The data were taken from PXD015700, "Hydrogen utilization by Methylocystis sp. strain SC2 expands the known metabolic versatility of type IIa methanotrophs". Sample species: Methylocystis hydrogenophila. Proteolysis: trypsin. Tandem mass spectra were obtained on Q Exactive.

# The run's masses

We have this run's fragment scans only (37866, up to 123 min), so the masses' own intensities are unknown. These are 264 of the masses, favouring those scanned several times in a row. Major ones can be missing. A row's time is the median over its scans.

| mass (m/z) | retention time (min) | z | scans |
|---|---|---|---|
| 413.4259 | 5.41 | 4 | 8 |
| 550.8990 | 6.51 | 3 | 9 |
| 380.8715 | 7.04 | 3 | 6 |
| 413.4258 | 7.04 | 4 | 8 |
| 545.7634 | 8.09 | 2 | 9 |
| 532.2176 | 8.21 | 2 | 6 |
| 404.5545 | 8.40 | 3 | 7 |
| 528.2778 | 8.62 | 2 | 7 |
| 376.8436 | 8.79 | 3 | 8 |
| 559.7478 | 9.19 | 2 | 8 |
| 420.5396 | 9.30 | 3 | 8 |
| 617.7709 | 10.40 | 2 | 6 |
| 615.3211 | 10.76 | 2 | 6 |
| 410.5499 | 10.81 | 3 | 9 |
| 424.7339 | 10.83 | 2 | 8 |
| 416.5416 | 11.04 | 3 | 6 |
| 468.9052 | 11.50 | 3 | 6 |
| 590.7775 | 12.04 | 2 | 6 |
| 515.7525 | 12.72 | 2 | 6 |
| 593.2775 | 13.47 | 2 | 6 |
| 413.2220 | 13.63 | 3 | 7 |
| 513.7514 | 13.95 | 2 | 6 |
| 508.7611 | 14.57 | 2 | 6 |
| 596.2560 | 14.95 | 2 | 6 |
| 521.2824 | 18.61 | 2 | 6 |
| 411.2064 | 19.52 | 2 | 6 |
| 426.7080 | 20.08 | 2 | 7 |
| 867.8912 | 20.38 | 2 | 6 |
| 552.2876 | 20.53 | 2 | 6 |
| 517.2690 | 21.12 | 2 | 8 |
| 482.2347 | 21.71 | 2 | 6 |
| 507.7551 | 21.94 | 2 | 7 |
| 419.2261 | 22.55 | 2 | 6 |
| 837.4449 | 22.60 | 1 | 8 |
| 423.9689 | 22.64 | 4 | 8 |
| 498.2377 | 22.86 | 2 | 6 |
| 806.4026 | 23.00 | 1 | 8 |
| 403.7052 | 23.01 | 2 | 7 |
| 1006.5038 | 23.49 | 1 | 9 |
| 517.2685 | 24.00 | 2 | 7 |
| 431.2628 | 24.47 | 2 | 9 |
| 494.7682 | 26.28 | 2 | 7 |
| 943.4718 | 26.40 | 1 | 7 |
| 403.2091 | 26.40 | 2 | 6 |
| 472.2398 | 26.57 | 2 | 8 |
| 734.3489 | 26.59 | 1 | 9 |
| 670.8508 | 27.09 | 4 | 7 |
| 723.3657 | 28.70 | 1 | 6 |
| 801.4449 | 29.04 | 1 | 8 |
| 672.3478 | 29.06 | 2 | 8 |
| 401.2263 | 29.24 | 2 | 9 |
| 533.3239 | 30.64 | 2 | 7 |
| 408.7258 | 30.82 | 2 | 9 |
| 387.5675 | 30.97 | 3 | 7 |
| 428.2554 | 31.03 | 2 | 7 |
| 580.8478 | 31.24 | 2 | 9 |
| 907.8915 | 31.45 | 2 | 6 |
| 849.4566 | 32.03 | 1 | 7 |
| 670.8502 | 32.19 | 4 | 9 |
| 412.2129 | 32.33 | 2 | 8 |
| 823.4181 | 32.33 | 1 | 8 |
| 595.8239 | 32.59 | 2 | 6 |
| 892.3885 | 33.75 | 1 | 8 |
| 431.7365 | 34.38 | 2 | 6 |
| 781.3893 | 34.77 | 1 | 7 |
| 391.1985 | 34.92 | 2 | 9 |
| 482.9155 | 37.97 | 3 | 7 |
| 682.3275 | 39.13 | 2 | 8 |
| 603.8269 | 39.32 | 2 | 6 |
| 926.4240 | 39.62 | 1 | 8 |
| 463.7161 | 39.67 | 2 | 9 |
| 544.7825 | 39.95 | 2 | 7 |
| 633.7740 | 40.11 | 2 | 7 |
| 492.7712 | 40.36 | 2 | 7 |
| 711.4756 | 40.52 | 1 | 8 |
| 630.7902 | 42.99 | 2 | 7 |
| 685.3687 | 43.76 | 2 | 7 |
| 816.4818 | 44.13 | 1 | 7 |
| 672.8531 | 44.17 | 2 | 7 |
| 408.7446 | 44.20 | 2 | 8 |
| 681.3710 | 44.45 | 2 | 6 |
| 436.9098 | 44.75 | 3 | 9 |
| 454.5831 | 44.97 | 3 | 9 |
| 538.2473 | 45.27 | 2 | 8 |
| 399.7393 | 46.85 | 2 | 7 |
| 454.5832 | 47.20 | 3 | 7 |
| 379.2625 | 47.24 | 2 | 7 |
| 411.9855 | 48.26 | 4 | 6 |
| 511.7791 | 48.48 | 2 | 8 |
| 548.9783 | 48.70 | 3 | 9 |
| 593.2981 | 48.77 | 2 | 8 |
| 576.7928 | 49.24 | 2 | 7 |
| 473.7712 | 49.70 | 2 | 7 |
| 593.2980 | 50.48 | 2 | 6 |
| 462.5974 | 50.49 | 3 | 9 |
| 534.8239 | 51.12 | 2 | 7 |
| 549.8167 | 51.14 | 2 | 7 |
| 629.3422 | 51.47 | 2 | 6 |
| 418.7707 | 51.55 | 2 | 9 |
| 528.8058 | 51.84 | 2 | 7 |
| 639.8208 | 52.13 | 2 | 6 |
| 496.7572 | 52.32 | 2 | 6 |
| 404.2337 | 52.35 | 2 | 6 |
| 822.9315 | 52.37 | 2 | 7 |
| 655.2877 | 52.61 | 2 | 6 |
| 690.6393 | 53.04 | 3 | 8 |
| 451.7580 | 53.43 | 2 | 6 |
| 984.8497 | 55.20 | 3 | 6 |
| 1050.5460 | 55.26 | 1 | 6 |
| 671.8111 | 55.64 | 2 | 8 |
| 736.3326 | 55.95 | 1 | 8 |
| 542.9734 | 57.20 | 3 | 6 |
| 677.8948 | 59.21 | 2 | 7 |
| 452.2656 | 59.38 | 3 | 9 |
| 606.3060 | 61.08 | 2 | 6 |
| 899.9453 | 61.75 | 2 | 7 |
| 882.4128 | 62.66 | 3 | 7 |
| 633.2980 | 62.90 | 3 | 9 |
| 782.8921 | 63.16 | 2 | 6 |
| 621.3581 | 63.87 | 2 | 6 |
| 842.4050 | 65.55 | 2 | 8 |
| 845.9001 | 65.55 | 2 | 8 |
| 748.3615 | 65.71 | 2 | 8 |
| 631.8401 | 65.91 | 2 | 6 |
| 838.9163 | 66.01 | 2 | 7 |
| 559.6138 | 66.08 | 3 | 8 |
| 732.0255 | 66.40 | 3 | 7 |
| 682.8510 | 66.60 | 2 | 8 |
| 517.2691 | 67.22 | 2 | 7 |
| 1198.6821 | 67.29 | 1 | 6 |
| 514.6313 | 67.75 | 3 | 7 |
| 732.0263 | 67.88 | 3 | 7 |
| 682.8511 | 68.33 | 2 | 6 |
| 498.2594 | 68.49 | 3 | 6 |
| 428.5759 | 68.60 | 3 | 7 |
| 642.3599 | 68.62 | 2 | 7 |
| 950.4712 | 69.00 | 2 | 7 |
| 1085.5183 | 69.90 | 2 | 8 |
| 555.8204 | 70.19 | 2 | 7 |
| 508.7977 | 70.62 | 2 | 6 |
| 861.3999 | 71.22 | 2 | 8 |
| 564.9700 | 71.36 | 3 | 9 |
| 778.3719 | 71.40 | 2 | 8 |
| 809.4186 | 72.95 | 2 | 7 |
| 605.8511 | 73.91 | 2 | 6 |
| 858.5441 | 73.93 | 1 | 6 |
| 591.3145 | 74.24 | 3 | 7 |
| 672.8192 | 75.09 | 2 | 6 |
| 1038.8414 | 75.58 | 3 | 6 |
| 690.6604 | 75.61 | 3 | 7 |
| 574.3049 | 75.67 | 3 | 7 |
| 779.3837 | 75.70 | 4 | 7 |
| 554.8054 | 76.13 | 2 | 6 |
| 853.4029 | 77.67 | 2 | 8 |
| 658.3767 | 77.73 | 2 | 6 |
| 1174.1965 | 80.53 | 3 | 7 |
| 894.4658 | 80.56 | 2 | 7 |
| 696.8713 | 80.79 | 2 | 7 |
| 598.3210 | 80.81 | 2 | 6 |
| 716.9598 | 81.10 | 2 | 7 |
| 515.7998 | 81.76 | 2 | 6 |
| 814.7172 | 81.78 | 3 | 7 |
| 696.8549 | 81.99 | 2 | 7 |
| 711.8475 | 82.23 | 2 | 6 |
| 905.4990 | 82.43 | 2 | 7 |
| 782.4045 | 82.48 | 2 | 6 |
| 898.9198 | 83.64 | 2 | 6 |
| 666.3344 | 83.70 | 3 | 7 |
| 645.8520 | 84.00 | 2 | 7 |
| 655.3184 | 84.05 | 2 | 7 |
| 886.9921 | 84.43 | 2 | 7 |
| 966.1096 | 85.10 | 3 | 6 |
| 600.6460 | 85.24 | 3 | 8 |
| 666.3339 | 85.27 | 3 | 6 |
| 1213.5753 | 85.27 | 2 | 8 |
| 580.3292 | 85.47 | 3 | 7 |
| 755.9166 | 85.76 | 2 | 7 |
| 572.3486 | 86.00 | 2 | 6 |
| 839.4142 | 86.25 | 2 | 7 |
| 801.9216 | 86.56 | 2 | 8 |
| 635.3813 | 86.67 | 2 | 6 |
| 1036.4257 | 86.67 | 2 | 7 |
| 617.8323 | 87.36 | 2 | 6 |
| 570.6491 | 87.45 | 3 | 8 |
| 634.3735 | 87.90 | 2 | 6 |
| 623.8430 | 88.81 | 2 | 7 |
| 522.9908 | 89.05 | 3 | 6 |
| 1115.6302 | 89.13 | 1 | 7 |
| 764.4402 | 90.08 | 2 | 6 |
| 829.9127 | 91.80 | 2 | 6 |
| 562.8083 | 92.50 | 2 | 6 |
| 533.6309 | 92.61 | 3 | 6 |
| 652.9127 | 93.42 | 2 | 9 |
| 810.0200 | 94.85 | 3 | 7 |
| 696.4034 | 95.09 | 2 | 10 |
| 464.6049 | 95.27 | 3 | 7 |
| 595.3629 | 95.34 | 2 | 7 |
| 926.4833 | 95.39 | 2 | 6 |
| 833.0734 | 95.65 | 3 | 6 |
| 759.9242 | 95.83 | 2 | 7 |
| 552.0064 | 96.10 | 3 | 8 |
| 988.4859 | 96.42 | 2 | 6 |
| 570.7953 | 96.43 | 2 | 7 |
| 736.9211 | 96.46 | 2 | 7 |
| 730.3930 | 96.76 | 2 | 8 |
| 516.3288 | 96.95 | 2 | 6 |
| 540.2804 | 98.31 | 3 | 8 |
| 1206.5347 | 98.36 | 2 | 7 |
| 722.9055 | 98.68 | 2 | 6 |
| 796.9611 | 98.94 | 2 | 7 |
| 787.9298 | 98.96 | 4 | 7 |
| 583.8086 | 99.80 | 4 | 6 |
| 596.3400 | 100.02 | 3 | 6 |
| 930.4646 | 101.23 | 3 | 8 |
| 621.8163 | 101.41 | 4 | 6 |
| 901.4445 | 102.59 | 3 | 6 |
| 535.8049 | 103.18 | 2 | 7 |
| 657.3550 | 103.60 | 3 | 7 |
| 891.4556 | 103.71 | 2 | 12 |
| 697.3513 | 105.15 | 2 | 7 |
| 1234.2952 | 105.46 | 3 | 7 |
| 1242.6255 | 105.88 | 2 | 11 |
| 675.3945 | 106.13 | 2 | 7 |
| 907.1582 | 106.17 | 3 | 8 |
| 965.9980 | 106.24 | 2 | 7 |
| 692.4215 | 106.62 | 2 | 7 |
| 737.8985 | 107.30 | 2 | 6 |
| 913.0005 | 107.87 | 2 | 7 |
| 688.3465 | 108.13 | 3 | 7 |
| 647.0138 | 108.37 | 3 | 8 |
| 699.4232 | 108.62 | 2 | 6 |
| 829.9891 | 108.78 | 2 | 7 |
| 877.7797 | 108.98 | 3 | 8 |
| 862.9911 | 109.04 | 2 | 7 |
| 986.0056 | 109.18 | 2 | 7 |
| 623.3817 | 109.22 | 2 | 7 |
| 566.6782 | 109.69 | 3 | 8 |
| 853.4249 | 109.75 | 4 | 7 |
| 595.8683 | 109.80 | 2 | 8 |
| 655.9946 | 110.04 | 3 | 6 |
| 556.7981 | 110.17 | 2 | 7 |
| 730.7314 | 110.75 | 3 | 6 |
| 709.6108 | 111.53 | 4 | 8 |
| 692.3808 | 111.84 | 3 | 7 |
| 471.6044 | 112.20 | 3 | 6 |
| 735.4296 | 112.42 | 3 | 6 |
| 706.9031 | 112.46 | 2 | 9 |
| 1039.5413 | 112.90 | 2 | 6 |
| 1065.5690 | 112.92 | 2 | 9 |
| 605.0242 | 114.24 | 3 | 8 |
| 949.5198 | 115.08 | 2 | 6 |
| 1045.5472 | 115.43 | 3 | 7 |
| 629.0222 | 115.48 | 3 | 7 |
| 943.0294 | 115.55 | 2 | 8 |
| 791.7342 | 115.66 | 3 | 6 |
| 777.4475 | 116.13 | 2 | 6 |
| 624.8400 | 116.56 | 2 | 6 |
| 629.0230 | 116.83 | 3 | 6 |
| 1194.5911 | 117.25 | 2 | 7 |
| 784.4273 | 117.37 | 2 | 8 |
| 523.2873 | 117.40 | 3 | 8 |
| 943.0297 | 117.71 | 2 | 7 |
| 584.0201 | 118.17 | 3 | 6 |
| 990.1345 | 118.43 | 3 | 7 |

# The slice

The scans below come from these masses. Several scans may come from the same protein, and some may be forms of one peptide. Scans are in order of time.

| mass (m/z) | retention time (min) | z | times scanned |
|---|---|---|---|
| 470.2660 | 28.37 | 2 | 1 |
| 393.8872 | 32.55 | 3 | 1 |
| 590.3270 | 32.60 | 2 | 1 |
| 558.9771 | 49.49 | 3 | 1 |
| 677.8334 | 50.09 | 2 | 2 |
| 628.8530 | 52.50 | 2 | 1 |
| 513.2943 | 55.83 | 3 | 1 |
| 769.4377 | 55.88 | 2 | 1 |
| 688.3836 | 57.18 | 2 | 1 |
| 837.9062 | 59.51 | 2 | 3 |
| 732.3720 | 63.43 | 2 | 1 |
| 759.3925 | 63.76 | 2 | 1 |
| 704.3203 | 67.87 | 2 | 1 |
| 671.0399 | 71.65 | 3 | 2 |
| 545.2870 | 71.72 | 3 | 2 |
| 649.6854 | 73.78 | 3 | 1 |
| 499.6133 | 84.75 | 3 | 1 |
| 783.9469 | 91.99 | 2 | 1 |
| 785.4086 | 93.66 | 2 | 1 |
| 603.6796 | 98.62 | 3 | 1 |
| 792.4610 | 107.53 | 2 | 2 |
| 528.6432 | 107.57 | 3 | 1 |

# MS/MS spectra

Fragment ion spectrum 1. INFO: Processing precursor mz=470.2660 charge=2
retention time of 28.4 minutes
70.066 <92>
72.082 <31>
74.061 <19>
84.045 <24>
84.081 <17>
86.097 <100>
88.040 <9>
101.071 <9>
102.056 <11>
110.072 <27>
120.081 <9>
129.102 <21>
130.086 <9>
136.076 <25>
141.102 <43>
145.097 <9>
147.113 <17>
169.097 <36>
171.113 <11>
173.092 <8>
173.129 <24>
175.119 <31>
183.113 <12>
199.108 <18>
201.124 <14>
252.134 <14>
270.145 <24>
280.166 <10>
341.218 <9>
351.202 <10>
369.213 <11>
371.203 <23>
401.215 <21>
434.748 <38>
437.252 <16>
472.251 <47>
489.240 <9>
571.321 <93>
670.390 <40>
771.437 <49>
Peak labels:
y1 175.119
y3 401.215
y4 472.251
y5 571.321
y6 670.390
y7 771.437
y8++ 434.748
b2 169.097
b3 270.145
b4 369.213
b3-H2O 252.134
b4-H2O 351.202
a2 141.102
a4 341.218
int(VA) 171.113
int(TV-CO) 173.129
int(TV-H2O) 183.113
int(PT) 199.108
int(TV) 201.124
immonium P 70.066
immonium V 72.082
immonium T 74.061
immonium E-H2O 84.045
immonium E 102.056
Ranked matches:
1. APTVVAPER 0.99

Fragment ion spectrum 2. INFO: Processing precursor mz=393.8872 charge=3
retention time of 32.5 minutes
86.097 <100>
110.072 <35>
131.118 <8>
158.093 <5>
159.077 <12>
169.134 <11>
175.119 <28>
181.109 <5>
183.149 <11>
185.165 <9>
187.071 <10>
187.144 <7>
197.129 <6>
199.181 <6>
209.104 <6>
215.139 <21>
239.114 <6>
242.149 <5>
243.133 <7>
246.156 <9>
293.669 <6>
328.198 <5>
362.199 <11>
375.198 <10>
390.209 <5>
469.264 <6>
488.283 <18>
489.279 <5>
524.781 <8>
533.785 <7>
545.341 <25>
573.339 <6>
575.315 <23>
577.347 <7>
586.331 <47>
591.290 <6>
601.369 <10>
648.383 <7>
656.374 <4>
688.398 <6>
Peak labels:
y1 175.119
y4 390.209
y5 489.279
y6 586.331
y6++ 293.669
y7++ 362.199
y9++ 469.264
y10++ 533.785
b2 243.133
y1-NH3 158.093
y10-H2O++ 524.781
a2 215.139
int(AS) 159.077
int(PV-CO) 169.134
int(PV) 197.129
int(TH) 239.114
immonium L/I 86.097
immonium H 110.072
Ranked matches:
1. IELTHPVASGR 0.99

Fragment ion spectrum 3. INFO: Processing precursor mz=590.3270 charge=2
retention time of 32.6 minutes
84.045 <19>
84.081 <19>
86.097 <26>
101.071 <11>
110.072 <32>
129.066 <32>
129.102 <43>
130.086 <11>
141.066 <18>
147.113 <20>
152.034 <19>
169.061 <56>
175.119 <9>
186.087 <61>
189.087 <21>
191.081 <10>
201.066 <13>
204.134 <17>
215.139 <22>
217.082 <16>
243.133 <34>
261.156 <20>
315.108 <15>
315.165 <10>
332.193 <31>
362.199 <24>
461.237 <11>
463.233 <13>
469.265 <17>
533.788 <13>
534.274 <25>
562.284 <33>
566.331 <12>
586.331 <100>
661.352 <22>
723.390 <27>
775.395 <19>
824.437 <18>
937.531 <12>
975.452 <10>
The same neutral mass as scan 2, at another charge and at about the same time. Shared peaks include scan 2's b2, y1, y6, y7++, y9++ and y10++.
Peak labels:
y1 175.119
y6 586.331
y7 723.390
y7++ 362.199
y8 824.437
y9++ 469.265
y10++ 533.788
b2 243.133
a2 215.139
int(VASG) 315.165
immonium E-H2O 84.045
immonium L/I 86.097
immonium H 110.072
Ranked matches:
1. IELTHPVASGR 0.99

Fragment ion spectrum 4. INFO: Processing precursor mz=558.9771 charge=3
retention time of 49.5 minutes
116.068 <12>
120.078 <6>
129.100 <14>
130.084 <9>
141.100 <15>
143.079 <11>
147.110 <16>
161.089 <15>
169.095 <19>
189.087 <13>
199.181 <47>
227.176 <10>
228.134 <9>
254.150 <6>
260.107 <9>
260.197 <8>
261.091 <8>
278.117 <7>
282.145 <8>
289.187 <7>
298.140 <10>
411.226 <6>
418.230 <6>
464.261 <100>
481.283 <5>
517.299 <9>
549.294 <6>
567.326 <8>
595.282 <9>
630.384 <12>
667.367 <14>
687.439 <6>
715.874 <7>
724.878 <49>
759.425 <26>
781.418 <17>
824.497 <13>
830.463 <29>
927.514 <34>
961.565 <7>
Peak labels:
y2 260.197
y7 687.439
y8 824.497
y9 961.565
y9++ 481.283
y11++ 567.326
y13++ 667.367
y14++ 724.878
y15++ 781.418
b2 227.176
y14-H2O++ 715.874
a2 199.181
Ranked matches:
1. LLDAETAHHATIAALK 0.99

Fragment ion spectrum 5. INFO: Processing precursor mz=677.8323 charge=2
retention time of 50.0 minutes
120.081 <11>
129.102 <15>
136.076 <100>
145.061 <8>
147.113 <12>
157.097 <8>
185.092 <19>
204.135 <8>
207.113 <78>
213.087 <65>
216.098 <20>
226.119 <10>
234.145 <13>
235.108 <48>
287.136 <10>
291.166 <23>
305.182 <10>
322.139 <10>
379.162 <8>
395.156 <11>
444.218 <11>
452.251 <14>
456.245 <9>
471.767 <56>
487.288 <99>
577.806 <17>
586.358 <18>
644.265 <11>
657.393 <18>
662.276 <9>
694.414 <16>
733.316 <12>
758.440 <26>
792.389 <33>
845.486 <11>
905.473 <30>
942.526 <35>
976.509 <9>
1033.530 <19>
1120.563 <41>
Peak labels: no ion series assigned
Ranked matches: unassigned

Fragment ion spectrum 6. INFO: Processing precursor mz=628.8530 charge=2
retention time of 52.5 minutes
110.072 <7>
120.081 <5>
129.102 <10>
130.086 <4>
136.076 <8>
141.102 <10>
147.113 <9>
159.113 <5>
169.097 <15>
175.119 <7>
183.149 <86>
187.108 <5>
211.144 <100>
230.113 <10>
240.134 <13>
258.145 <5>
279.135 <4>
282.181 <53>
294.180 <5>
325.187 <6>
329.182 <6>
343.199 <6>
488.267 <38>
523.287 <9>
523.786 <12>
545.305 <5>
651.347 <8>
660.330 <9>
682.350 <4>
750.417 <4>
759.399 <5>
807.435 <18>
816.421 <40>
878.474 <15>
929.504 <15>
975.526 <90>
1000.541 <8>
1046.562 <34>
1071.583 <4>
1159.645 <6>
Peak labels:
y1 147.113
y2 294.180
y4 523.287
y5 651.347
y6 750.417
y7 807.435
y8 878.474
y9 975.526
y9++ 488.267
y10 1046.562
y10++ 523.786
y11 1159.645
b2 211.144
b3 282.181
y1-H2O 129.102
y1-NH3 130.086
a2 183.149
int(AP-CO) 141.102
int(AP) 169.097
int(QT) 230.113
int(APA) 240.134
int(PAGV) 325.187
int(VQT) 329.182
immonium F 120.081
Ranked matches:
1. PLAPAGVQTQFK 0.99

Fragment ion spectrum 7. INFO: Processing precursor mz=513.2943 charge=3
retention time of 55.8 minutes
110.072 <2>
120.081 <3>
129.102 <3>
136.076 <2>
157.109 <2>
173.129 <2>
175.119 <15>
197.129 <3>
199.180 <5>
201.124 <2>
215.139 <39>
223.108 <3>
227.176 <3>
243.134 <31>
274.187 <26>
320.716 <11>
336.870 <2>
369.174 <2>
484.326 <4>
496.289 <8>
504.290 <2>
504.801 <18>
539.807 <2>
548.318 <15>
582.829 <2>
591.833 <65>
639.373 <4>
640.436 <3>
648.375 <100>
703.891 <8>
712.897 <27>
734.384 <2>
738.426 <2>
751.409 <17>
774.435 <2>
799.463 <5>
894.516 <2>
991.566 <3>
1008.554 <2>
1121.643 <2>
Peak labels:
y1 175.119
y2 274.187
y4 484.326
y5++ 320.716
y9++ 504.801
y10++ 548.318
y11++ 591.833
y12++ 648.375
y13++ 712.897
b2 243.134
y1-H2O 157.109
y6-NH3 738.426
y8-NH3 894.516
y9-NH3 991.566
y9-NH3++ 496.289
y10-NH3++ 539.807
y11-H2O++ 582.829
y12-H2O++ 639.373
y13-H2O++ 703.891
a2 215.139
int(IS-CO) 173.129
int(IS) 201.124
int(PGVD) 369.174
Ranked matches:
1. LEISSPGVDRPLVR 0.85
2. LELSSPGVDRPLVR 0.10
I/L variants: identical fragment masses.

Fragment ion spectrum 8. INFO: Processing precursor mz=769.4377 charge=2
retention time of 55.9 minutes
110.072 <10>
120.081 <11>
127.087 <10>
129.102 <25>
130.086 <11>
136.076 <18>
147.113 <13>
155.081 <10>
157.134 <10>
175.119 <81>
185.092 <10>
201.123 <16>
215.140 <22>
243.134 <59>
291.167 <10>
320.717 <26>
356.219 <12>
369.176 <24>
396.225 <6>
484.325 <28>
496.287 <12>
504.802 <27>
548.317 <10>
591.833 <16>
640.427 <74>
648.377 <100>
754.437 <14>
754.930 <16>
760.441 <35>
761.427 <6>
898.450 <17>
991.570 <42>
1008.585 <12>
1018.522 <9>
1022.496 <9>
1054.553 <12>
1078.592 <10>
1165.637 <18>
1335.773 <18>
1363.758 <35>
Same neutral mass as scan 7, in a different charge state and at about the same time. Recurring here: that scan's b2, y1, y4, y9++, y10++, y11++ and y12++.
Peak labels:
y1 175.119
y4 484.325
y5 640.427
y9++ 504.802
y10++ 548.317
y11++ 591.833
y12++ 648.377
b2 243.134
b3 356.219
b9 898.450
b10 1054.553
b13 1363.758
y9-NH3 991.570
y9-NH3++ 496.287
y10-NH3 1078.592
y11-NH3 1165.637
a2 215.140
parent-H2O++ 760.441
int(PG-CO) 127.087
int(PG) 155.081
int(SP) 185.092
int(IS) 201.123
int(PGVD) 369.176
Ranked matches:
1. LEISSPGVDRPLVR 0.85
2. LELSSPGVDRPLVR 0.10
I/L variants: identical fragment masses.

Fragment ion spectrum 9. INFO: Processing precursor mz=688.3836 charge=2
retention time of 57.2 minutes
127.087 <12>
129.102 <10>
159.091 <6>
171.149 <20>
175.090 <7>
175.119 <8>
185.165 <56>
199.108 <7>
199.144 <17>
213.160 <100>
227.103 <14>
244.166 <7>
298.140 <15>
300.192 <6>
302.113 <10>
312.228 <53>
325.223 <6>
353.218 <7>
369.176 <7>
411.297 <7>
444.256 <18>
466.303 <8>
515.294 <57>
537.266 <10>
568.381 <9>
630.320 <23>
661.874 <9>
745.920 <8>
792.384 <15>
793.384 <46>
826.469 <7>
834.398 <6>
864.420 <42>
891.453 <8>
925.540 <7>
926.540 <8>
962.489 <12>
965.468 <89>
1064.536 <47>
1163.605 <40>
Peak labels:
y1 175.119
y4 444.256
y5 515.294
y6 630.320
y7 793.384
y8 864.420
y9 965.468
y10 1064.536
y11 1163.605
b2 213.160
b3 312.228
b4 411.297
a2 185.165
int(VV-CO) 171.149
int(PT) 199.108
int(VV) 199.144
int(VVT) 300.192
Ranked matches:
1. IVVVTAYDAPTAR 0.99

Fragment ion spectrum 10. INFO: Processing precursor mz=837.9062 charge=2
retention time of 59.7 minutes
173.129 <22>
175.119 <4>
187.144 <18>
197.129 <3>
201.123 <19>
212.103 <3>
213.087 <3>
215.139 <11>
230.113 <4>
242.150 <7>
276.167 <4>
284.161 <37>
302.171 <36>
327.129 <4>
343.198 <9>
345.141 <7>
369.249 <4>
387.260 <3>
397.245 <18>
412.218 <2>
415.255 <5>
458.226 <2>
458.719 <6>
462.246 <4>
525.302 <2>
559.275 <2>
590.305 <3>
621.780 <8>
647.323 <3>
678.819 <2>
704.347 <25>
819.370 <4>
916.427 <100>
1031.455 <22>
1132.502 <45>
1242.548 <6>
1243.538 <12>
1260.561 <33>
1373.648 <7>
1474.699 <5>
Peak labels: no ion series assigned
Ranked matches: none found

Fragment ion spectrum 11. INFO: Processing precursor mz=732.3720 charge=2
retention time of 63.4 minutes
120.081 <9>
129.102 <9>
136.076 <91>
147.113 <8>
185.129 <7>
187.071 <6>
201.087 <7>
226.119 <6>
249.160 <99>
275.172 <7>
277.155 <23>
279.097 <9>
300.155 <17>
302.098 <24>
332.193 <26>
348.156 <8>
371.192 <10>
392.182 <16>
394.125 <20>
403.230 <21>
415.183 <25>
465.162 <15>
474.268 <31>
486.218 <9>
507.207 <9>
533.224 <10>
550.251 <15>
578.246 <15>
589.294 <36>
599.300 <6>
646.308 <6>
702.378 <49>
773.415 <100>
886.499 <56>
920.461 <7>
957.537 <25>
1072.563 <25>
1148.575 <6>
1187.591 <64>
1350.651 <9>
Peak labels:
y1 147.113
y2 275.172
y3 332.193
y4 403.230
y5 474.268
y6 589.294
y7 702.378
y8 773.415
y9 886.499
y10 957.537
y11 1072.563
y12 1187.591
y13 1350.651
b2 277.155
b3 392.182
b4 507.207
b5 578.246
y1-H2O 129.102
a2 249.160
a5 550.251
int(AL) 185.129
int(DA) 187.071
int(YD) 279.097
int(DAL) 300.155
int(DDA) 302.098
int(DALA) 371.192
int(YDD) 394.125
int(DDAL) 415.183
int(YDDA) 465.162
immonium Y 136.076
Ranked matches:
1. LYDDALALDAAGQK 0.99

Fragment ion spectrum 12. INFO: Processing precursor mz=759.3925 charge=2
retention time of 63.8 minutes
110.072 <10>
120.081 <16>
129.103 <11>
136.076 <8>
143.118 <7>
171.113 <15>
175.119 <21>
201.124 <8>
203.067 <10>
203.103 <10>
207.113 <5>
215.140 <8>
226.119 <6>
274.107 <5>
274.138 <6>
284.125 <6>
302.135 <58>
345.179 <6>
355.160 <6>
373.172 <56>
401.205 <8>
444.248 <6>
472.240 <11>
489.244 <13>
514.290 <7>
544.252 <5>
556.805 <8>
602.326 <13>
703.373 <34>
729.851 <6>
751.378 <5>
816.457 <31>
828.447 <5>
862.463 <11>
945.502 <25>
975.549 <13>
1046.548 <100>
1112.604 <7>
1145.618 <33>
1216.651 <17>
Peak labels:
y1 175.119
y4 489.244
y5 602.326
y6 703.373
y7 816.457
y8 945.502
y9 1046.548
y10 1145.618
y11 1216.651
b2 203.067
b3 302.135
b4 373.172
b5 472.240
b3-H2O 284.125
b4-H2O 355.160
a3 274.138
a4 345.179
a5 444.248
int(VA-CO) 143.118
int(VA) 171.113
int(VT) 201.124
int(LT) 215.140
int(AVTE) 401.205
Ranked matches:
1. SDVAVTELTINAER 0.99

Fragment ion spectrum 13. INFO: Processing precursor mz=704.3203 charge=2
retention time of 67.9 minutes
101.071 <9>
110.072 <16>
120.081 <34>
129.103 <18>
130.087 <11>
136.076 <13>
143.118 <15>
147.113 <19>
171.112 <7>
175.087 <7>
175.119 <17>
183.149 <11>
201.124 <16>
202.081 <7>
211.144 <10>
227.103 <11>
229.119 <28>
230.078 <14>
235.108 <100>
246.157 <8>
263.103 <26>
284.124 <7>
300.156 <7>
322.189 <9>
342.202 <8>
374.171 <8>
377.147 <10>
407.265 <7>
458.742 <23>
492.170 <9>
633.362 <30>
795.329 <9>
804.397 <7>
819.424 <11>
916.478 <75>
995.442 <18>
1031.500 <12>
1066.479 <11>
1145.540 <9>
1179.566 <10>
Peak labels:
y1 147.113
y3 407.265
y5 633.362
y7 819.424
y8 916.478
y8++ 458.742
y9 1031.500
y10 1145.540
b2 263.103
b3 377.147
b4 492.170
y1-H2O 129.103
y1-NH3 130.087
a2 235.108
int(ND-CO) 202.081
int(PE) 227.103
int(ND) 230.078
int(PDA) 284.124
int(PEF) 374.171
immonium F 120.081
Ranked matches:
1. DFNDPDAPEFIK 0.90
Likely co-fragmented peptide: VELASLNEDDFR, 2+, precursor 704.34. Ions: y1 175.119, b2 229.119, y2 322.189, b3 342.202, y6 795.329, y8 995.442, y9 1066.479, y10 1179.566

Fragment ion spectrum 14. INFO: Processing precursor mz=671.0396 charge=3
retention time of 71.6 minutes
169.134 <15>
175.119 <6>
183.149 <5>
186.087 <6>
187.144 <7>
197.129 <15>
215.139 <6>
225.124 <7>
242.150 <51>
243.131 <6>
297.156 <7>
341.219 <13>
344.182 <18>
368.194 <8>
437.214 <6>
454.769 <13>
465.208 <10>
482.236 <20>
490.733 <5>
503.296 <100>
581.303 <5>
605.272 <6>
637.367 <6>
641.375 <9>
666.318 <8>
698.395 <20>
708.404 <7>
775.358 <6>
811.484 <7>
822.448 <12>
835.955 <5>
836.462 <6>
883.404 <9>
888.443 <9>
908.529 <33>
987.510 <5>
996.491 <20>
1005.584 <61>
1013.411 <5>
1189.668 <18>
Peak labels:
y1 175.119
y6 641.375
y7 698.395
y8 811.484
y9 908.529
y9++ 454.769
y10 1005.584
y10++ 503.296
y12 1189.668
y18++ 835.955
b2 242.150
b3 341.219
b7 637.367
b8 708.404
b9 822.448
b2-NH3 225.124
int(VP-CO) 169.134
int(AN) 186.087
int(VP) 197.129
int(PAGA) 297.156
int(PAGAA) 368.194
int(PAGAAN) 482.236
y18++ iso1 836.462
Ranked matches:
1. LQVPAGAANPSPPIGPALGQR 0.99

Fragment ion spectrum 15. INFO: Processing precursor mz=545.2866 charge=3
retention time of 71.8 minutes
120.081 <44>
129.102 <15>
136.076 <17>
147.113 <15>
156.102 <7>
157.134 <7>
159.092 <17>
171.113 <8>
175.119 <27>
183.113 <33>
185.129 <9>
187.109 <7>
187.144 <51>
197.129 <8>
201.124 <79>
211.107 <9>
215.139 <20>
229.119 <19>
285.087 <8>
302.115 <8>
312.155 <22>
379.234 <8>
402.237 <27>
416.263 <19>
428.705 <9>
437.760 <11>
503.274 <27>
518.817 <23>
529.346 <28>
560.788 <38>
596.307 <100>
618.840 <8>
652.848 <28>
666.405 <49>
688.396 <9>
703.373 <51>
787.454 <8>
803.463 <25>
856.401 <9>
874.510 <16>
Peak labels:
y1 175.119
y4 416.263
y5 529.346
y6 666.405
y7 803.463
y7++ 402.237
y9++ 503.274
y10++ 560.788
y11++ 596.307
y12++ 652.848
y13++ 703.373
b2 229.119
b2-H2O 211.107
b3-H2O 312.155
a2 201.124
int(LA-CO) 157.134
int(AV) 171.113
int(LA) 185.129
int(TL-CO) 187.144
int(TL-H2O) 197.129
int(TL) 215.139
Ranked matches:
1. EVTLADMAHHIAAVR 0.99

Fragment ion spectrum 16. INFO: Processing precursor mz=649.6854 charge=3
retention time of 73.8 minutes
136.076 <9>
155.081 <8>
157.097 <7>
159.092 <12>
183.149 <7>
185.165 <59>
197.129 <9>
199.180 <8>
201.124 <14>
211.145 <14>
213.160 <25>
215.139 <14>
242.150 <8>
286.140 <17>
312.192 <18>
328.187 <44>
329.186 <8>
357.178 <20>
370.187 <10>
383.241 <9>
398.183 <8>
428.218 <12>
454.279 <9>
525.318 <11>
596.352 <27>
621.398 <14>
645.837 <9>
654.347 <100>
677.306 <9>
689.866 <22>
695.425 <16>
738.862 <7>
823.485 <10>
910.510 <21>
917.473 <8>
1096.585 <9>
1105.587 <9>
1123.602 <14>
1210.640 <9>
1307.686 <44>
Peak labels:
y3 383.241
y4 454.279
y5 525.318
y6 596.352
y7 695.425
y8 823.485
y9 910.510
y10 1096.585
y12 1210.640
y13 1307.686
y13++ 654.347
y14++ 689.866
b2 213.160
b3 328.187
y13-NH3++ 645.837
a2 185.165
int(PG) 155.081
int(LGA) 242.150
int(DLG) 286.140
int(DLGA) 357.178
int(PGGW) 398.183
immonium W 159.092
Ranked matches:
1. IVDLGAAPGGWSQVAAAHVK 0.99

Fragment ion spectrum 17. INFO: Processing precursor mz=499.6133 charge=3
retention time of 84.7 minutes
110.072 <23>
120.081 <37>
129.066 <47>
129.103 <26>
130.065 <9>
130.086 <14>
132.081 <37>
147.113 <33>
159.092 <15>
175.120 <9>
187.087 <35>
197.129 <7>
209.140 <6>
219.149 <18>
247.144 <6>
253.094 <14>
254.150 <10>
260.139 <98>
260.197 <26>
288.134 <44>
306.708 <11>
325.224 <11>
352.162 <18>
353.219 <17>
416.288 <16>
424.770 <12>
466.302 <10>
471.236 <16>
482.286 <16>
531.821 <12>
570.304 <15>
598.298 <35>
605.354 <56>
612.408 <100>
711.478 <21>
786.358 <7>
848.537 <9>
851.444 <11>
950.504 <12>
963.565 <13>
Peak labels:
y1 147.113
y2 260.197
y4 416.288
y6 612.408
y6++ 306.708
y7 711.478
y8 848.537
y8++ 424.770
y9 963.565
y9++ 482.286
y10++ 531.821
y11++ 605.354
b2 288.134
b6 786.358
y1-H2O 129.103
y1-NH3 130.086
a2 260.139
int(VP) 197.129
int(FV-CO) 219.149
int(FV) 247.144
int(DH) 253.094
int(PVG) 254.150
int(VDH) 352.162
int(VPVG) 353.219
int(PVGVL) 466.302
immonium H 110.072
immonium F 120.081
immonium W 159.092
Ranked matches:
1. TWFVDHVPVGVLK 0.99

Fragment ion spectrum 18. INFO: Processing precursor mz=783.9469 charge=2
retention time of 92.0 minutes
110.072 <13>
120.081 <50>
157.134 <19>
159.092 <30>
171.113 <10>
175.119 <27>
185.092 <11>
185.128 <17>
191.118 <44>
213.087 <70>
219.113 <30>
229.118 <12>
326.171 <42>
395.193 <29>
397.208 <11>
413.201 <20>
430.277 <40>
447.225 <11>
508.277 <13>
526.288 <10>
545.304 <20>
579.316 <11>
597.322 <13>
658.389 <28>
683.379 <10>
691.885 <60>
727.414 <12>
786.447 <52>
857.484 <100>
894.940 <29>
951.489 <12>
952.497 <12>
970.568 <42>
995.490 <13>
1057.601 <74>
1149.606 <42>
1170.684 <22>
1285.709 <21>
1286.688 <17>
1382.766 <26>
Peak labels:
y1 175.119
y4 430.277
y5 545.304
y6 658.389
y7 786.447
y8 857.484
y9 970.568
y10 1057.601
y11 1170.684
y12 1285.709
y13 1382.766
y13++ 691.885
b2 185.128
b4 397.208
b6 597.322
b6-H2O 579.316
a2 157.134
int(PD-CO) 185.092
int(PD) 213.087
int(DL) 229.118
int(PDL) 326.171
int(PDLS) 413.201
int(PDLSL) 526.288
Ranked matches:
1. IAPDLSLAQLDGVVR 0.99

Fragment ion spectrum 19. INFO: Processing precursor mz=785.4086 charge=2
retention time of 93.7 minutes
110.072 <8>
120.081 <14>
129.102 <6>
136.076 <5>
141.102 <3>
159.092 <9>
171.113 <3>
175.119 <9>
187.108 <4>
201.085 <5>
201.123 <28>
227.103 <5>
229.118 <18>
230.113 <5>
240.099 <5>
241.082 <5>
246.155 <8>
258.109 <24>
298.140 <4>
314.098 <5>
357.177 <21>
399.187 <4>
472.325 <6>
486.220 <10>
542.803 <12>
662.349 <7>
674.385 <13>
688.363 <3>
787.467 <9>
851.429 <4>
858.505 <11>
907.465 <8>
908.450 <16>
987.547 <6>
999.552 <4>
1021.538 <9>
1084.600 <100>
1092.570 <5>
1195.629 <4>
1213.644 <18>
Peak labels:
y1 175.119
y2 246.155
y4 472.325
y6 674.385
y7 787.467
y8 858.505
y9 987.547
y10 1084.600
y10++ 542.803
y11 1213.644
b2 229.118
b3 357.177
b4 486.220
y11-H2O 1195.629
y12-H2O++ 662.349
a2 201.123
int(EA) 201.085
int(EP) 227.103
int(QE-CO) 230.113
int(QE-H2O) 240.099
int(QE) 258.109
int(PEA) 298.140
Ranked matches:
1. DLQEPEALSDLLAR 0.99

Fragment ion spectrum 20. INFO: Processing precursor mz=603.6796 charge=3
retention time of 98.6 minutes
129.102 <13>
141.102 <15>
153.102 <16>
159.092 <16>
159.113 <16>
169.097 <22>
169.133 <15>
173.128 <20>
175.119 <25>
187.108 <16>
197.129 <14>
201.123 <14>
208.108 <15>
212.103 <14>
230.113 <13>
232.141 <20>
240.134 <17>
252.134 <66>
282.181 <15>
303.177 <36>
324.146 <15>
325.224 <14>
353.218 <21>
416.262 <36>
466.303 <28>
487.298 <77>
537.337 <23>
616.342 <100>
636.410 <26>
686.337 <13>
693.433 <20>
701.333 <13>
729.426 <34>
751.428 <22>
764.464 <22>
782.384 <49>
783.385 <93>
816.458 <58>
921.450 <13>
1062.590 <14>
Peak labels: no ion series assigned
Ranked matches: unidentified

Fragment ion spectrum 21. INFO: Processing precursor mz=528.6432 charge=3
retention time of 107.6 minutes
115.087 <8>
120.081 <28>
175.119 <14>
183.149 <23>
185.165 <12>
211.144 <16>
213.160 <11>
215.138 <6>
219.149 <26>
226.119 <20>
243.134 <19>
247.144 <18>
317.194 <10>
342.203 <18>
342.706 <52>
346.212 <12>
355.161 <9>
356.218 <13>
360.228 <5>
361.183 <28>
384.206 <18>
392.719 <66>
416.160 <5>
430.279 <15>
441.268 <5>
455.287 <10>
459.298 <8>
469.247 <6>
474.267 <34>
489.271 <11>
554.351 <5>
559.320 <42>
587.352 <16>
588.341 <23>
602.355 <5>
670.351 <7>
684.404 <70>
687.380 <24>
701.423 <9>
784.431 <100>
Peak labels:
y1 175.119
y3 317.194
y4 430.279
y5 559.320
y6 687.380
y7 784.431
y7++ 392.719
b2 247.144
b3 346.212
b4 459.298
b5 588.341
b6 701.423
y6-NH3 670.351
y7-NH3++ 384.206
a2 219.149
int(VL-CO) 185.165
int(VL) 213.160
int(LE-CO) 215.138
int(PQ) 226.119
int(LE) 243.134
int(VLE) 342.203
int(PQE) 355.161
int(LEL) 356.218
int(VLEL) 455.287
immonium F 120.081
Ranked matches:
1. FVVLELVPQELAAR 0.99

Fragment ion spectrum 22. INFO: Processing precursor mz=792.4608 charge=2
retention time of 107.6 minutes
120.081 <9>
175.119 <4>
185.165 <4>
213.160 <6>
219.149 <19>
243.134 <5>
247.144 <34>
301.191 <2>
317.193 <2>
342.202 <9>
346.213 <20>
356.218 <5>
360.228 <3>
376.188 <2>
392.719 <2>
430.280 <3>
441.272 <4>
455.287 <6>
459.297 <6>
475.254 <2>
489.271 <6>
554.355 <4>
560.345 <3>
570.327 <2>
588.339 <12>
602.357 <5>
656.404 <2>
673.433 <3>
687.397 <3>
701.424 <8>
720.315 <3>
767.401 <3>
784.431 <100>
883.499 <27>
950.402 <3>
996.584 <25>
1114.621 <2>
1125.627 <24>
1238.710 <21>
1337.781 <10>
Same neutral mass as scan 21, at another charge and at about the same time. Recurring here: scan 21's b4, b5, b6, y1, y3, y4, y7 and y7++.
Peak labels:
y1 175.119
y3 317.193
y4 430.280
y7 784.431
y7++ 392.719
y8 883.499
y9 996.584
y10 1125.627
y11 1238.710
y12 1337.781
b2 247.144
b3 346.213
b4 459.297
b5 588.339
b6 701.424
y7-NH3 767.401
b5-H2O 570.327
a2 219.149
a5 560.345
a6 673.433
int(VL-CO) 185.165
int(VL) 213.160
int(LE) 243.134
int(VLE) 342.202
int(LEL) 356.218
int(VVLE) 441.272
int(VLEL) 455.287
immonium F 120.081
Ranked matches:
1. FVVLELVPQELAAR 0.99

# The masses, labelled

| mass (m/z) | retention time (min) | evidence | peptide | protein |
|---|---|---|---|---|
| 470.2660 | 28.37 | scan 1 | APTVVAPER | Uncharacterized protein (A0A3G8M237) |
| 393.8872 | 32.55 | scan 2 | IELTHPVASGR | rimP |
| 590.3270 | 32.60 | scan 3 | IELTHPVASGR | rimP |
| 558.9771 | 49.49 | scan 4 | LLDAETAHHATIAALK | pyrD |
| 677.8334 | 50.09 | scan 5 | unassigned | - |
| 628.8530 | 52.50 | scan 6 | PLAPAGVQTQFK | rimP |
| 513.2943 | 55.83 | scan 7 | LEISSPGVDRPLVR | rimP |
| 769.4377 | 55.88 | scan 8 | LEISSPGVDRPLVR | rimP |
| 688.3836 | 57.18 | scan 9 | IVVVTAYDAPTAR | panB |
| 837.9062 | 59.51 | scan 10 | unassigned | - |
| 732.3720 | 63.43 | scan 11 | LYDDALALDAAGQK | panB |
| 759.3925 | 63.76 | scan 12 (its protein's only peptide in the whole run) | SDVAVTELTINAER | Transporter substrate-binding domain-containing protein (A0ABX6EKA0) (rests on one peptide) |
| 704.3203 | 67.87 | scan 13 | DFNDPDAPEFIK | rlmE |
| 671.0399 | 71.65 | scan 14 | LQVPAGAANPSPPIGPALGQR | rplK |
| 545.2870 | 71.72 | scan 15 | EVTLADMAHHIAAVR | panB |
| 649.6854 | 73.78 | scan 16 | IVDLGAAPGGWSQVAAAHVK | rlmE |
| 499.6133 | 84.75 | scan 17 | TWFVDHVPVGVLK | Uncharacterized protein (A0A3G8M237) |
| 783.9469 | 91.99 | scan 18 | IAPDLSLAQLDGVVR | pyrD |
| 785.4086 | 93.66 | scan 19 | DLQEPEALSDLLAR | pyrD |
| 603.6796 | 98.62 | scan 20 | unassigned | - |
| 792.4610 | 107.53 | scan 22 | FVVLELVPQELAAR | a variant or close relative of panB |
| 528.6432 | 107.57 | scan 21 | FVVLELVPQELAAR | a variant or close relative of panB |

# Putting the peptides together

- Scans 1 and 17: 2 peptides of Uncharacterized protein (EHO51_04395, A0A3G8M237, Methylocystis rosea). These scans cover residues 427-435 and 515-527 of its 1171 residues.
- Scans 2, 3, 6, 7 and 8: 3 peptides of Ribosome maturation factor RimP (rimP, A0ABX6EJ25, Methylocystis rosea). These scans cover residues 93-106, 120-130 and 225-236 of its 251 residues.
- Scans 4, 18 and 19: 3 peptides of Dihydroorotate dehydrogenase (quinone) (pyrD, A0ABX6EK96, Methylocystis rosea). These scans cover residues 14-29, 179-192 and 210-224 of its 354 residues.
- Scans 9, 11, 15, 21 and 22: 4 peptides of 3-methyl-2-oxobutanoate hydroxymethyltransferase (panB, A0ABX6ELF8, Methylocystis rosea) or of its close relatives.
- Scans 13 and 16: 2 peptides of Ribosomal RNA large subunit methyltransferase E (rlmE, A0ABX6EI63, Methylocystis rosea). These scans cover residues 72-91 and 119-130 of its 232 residues.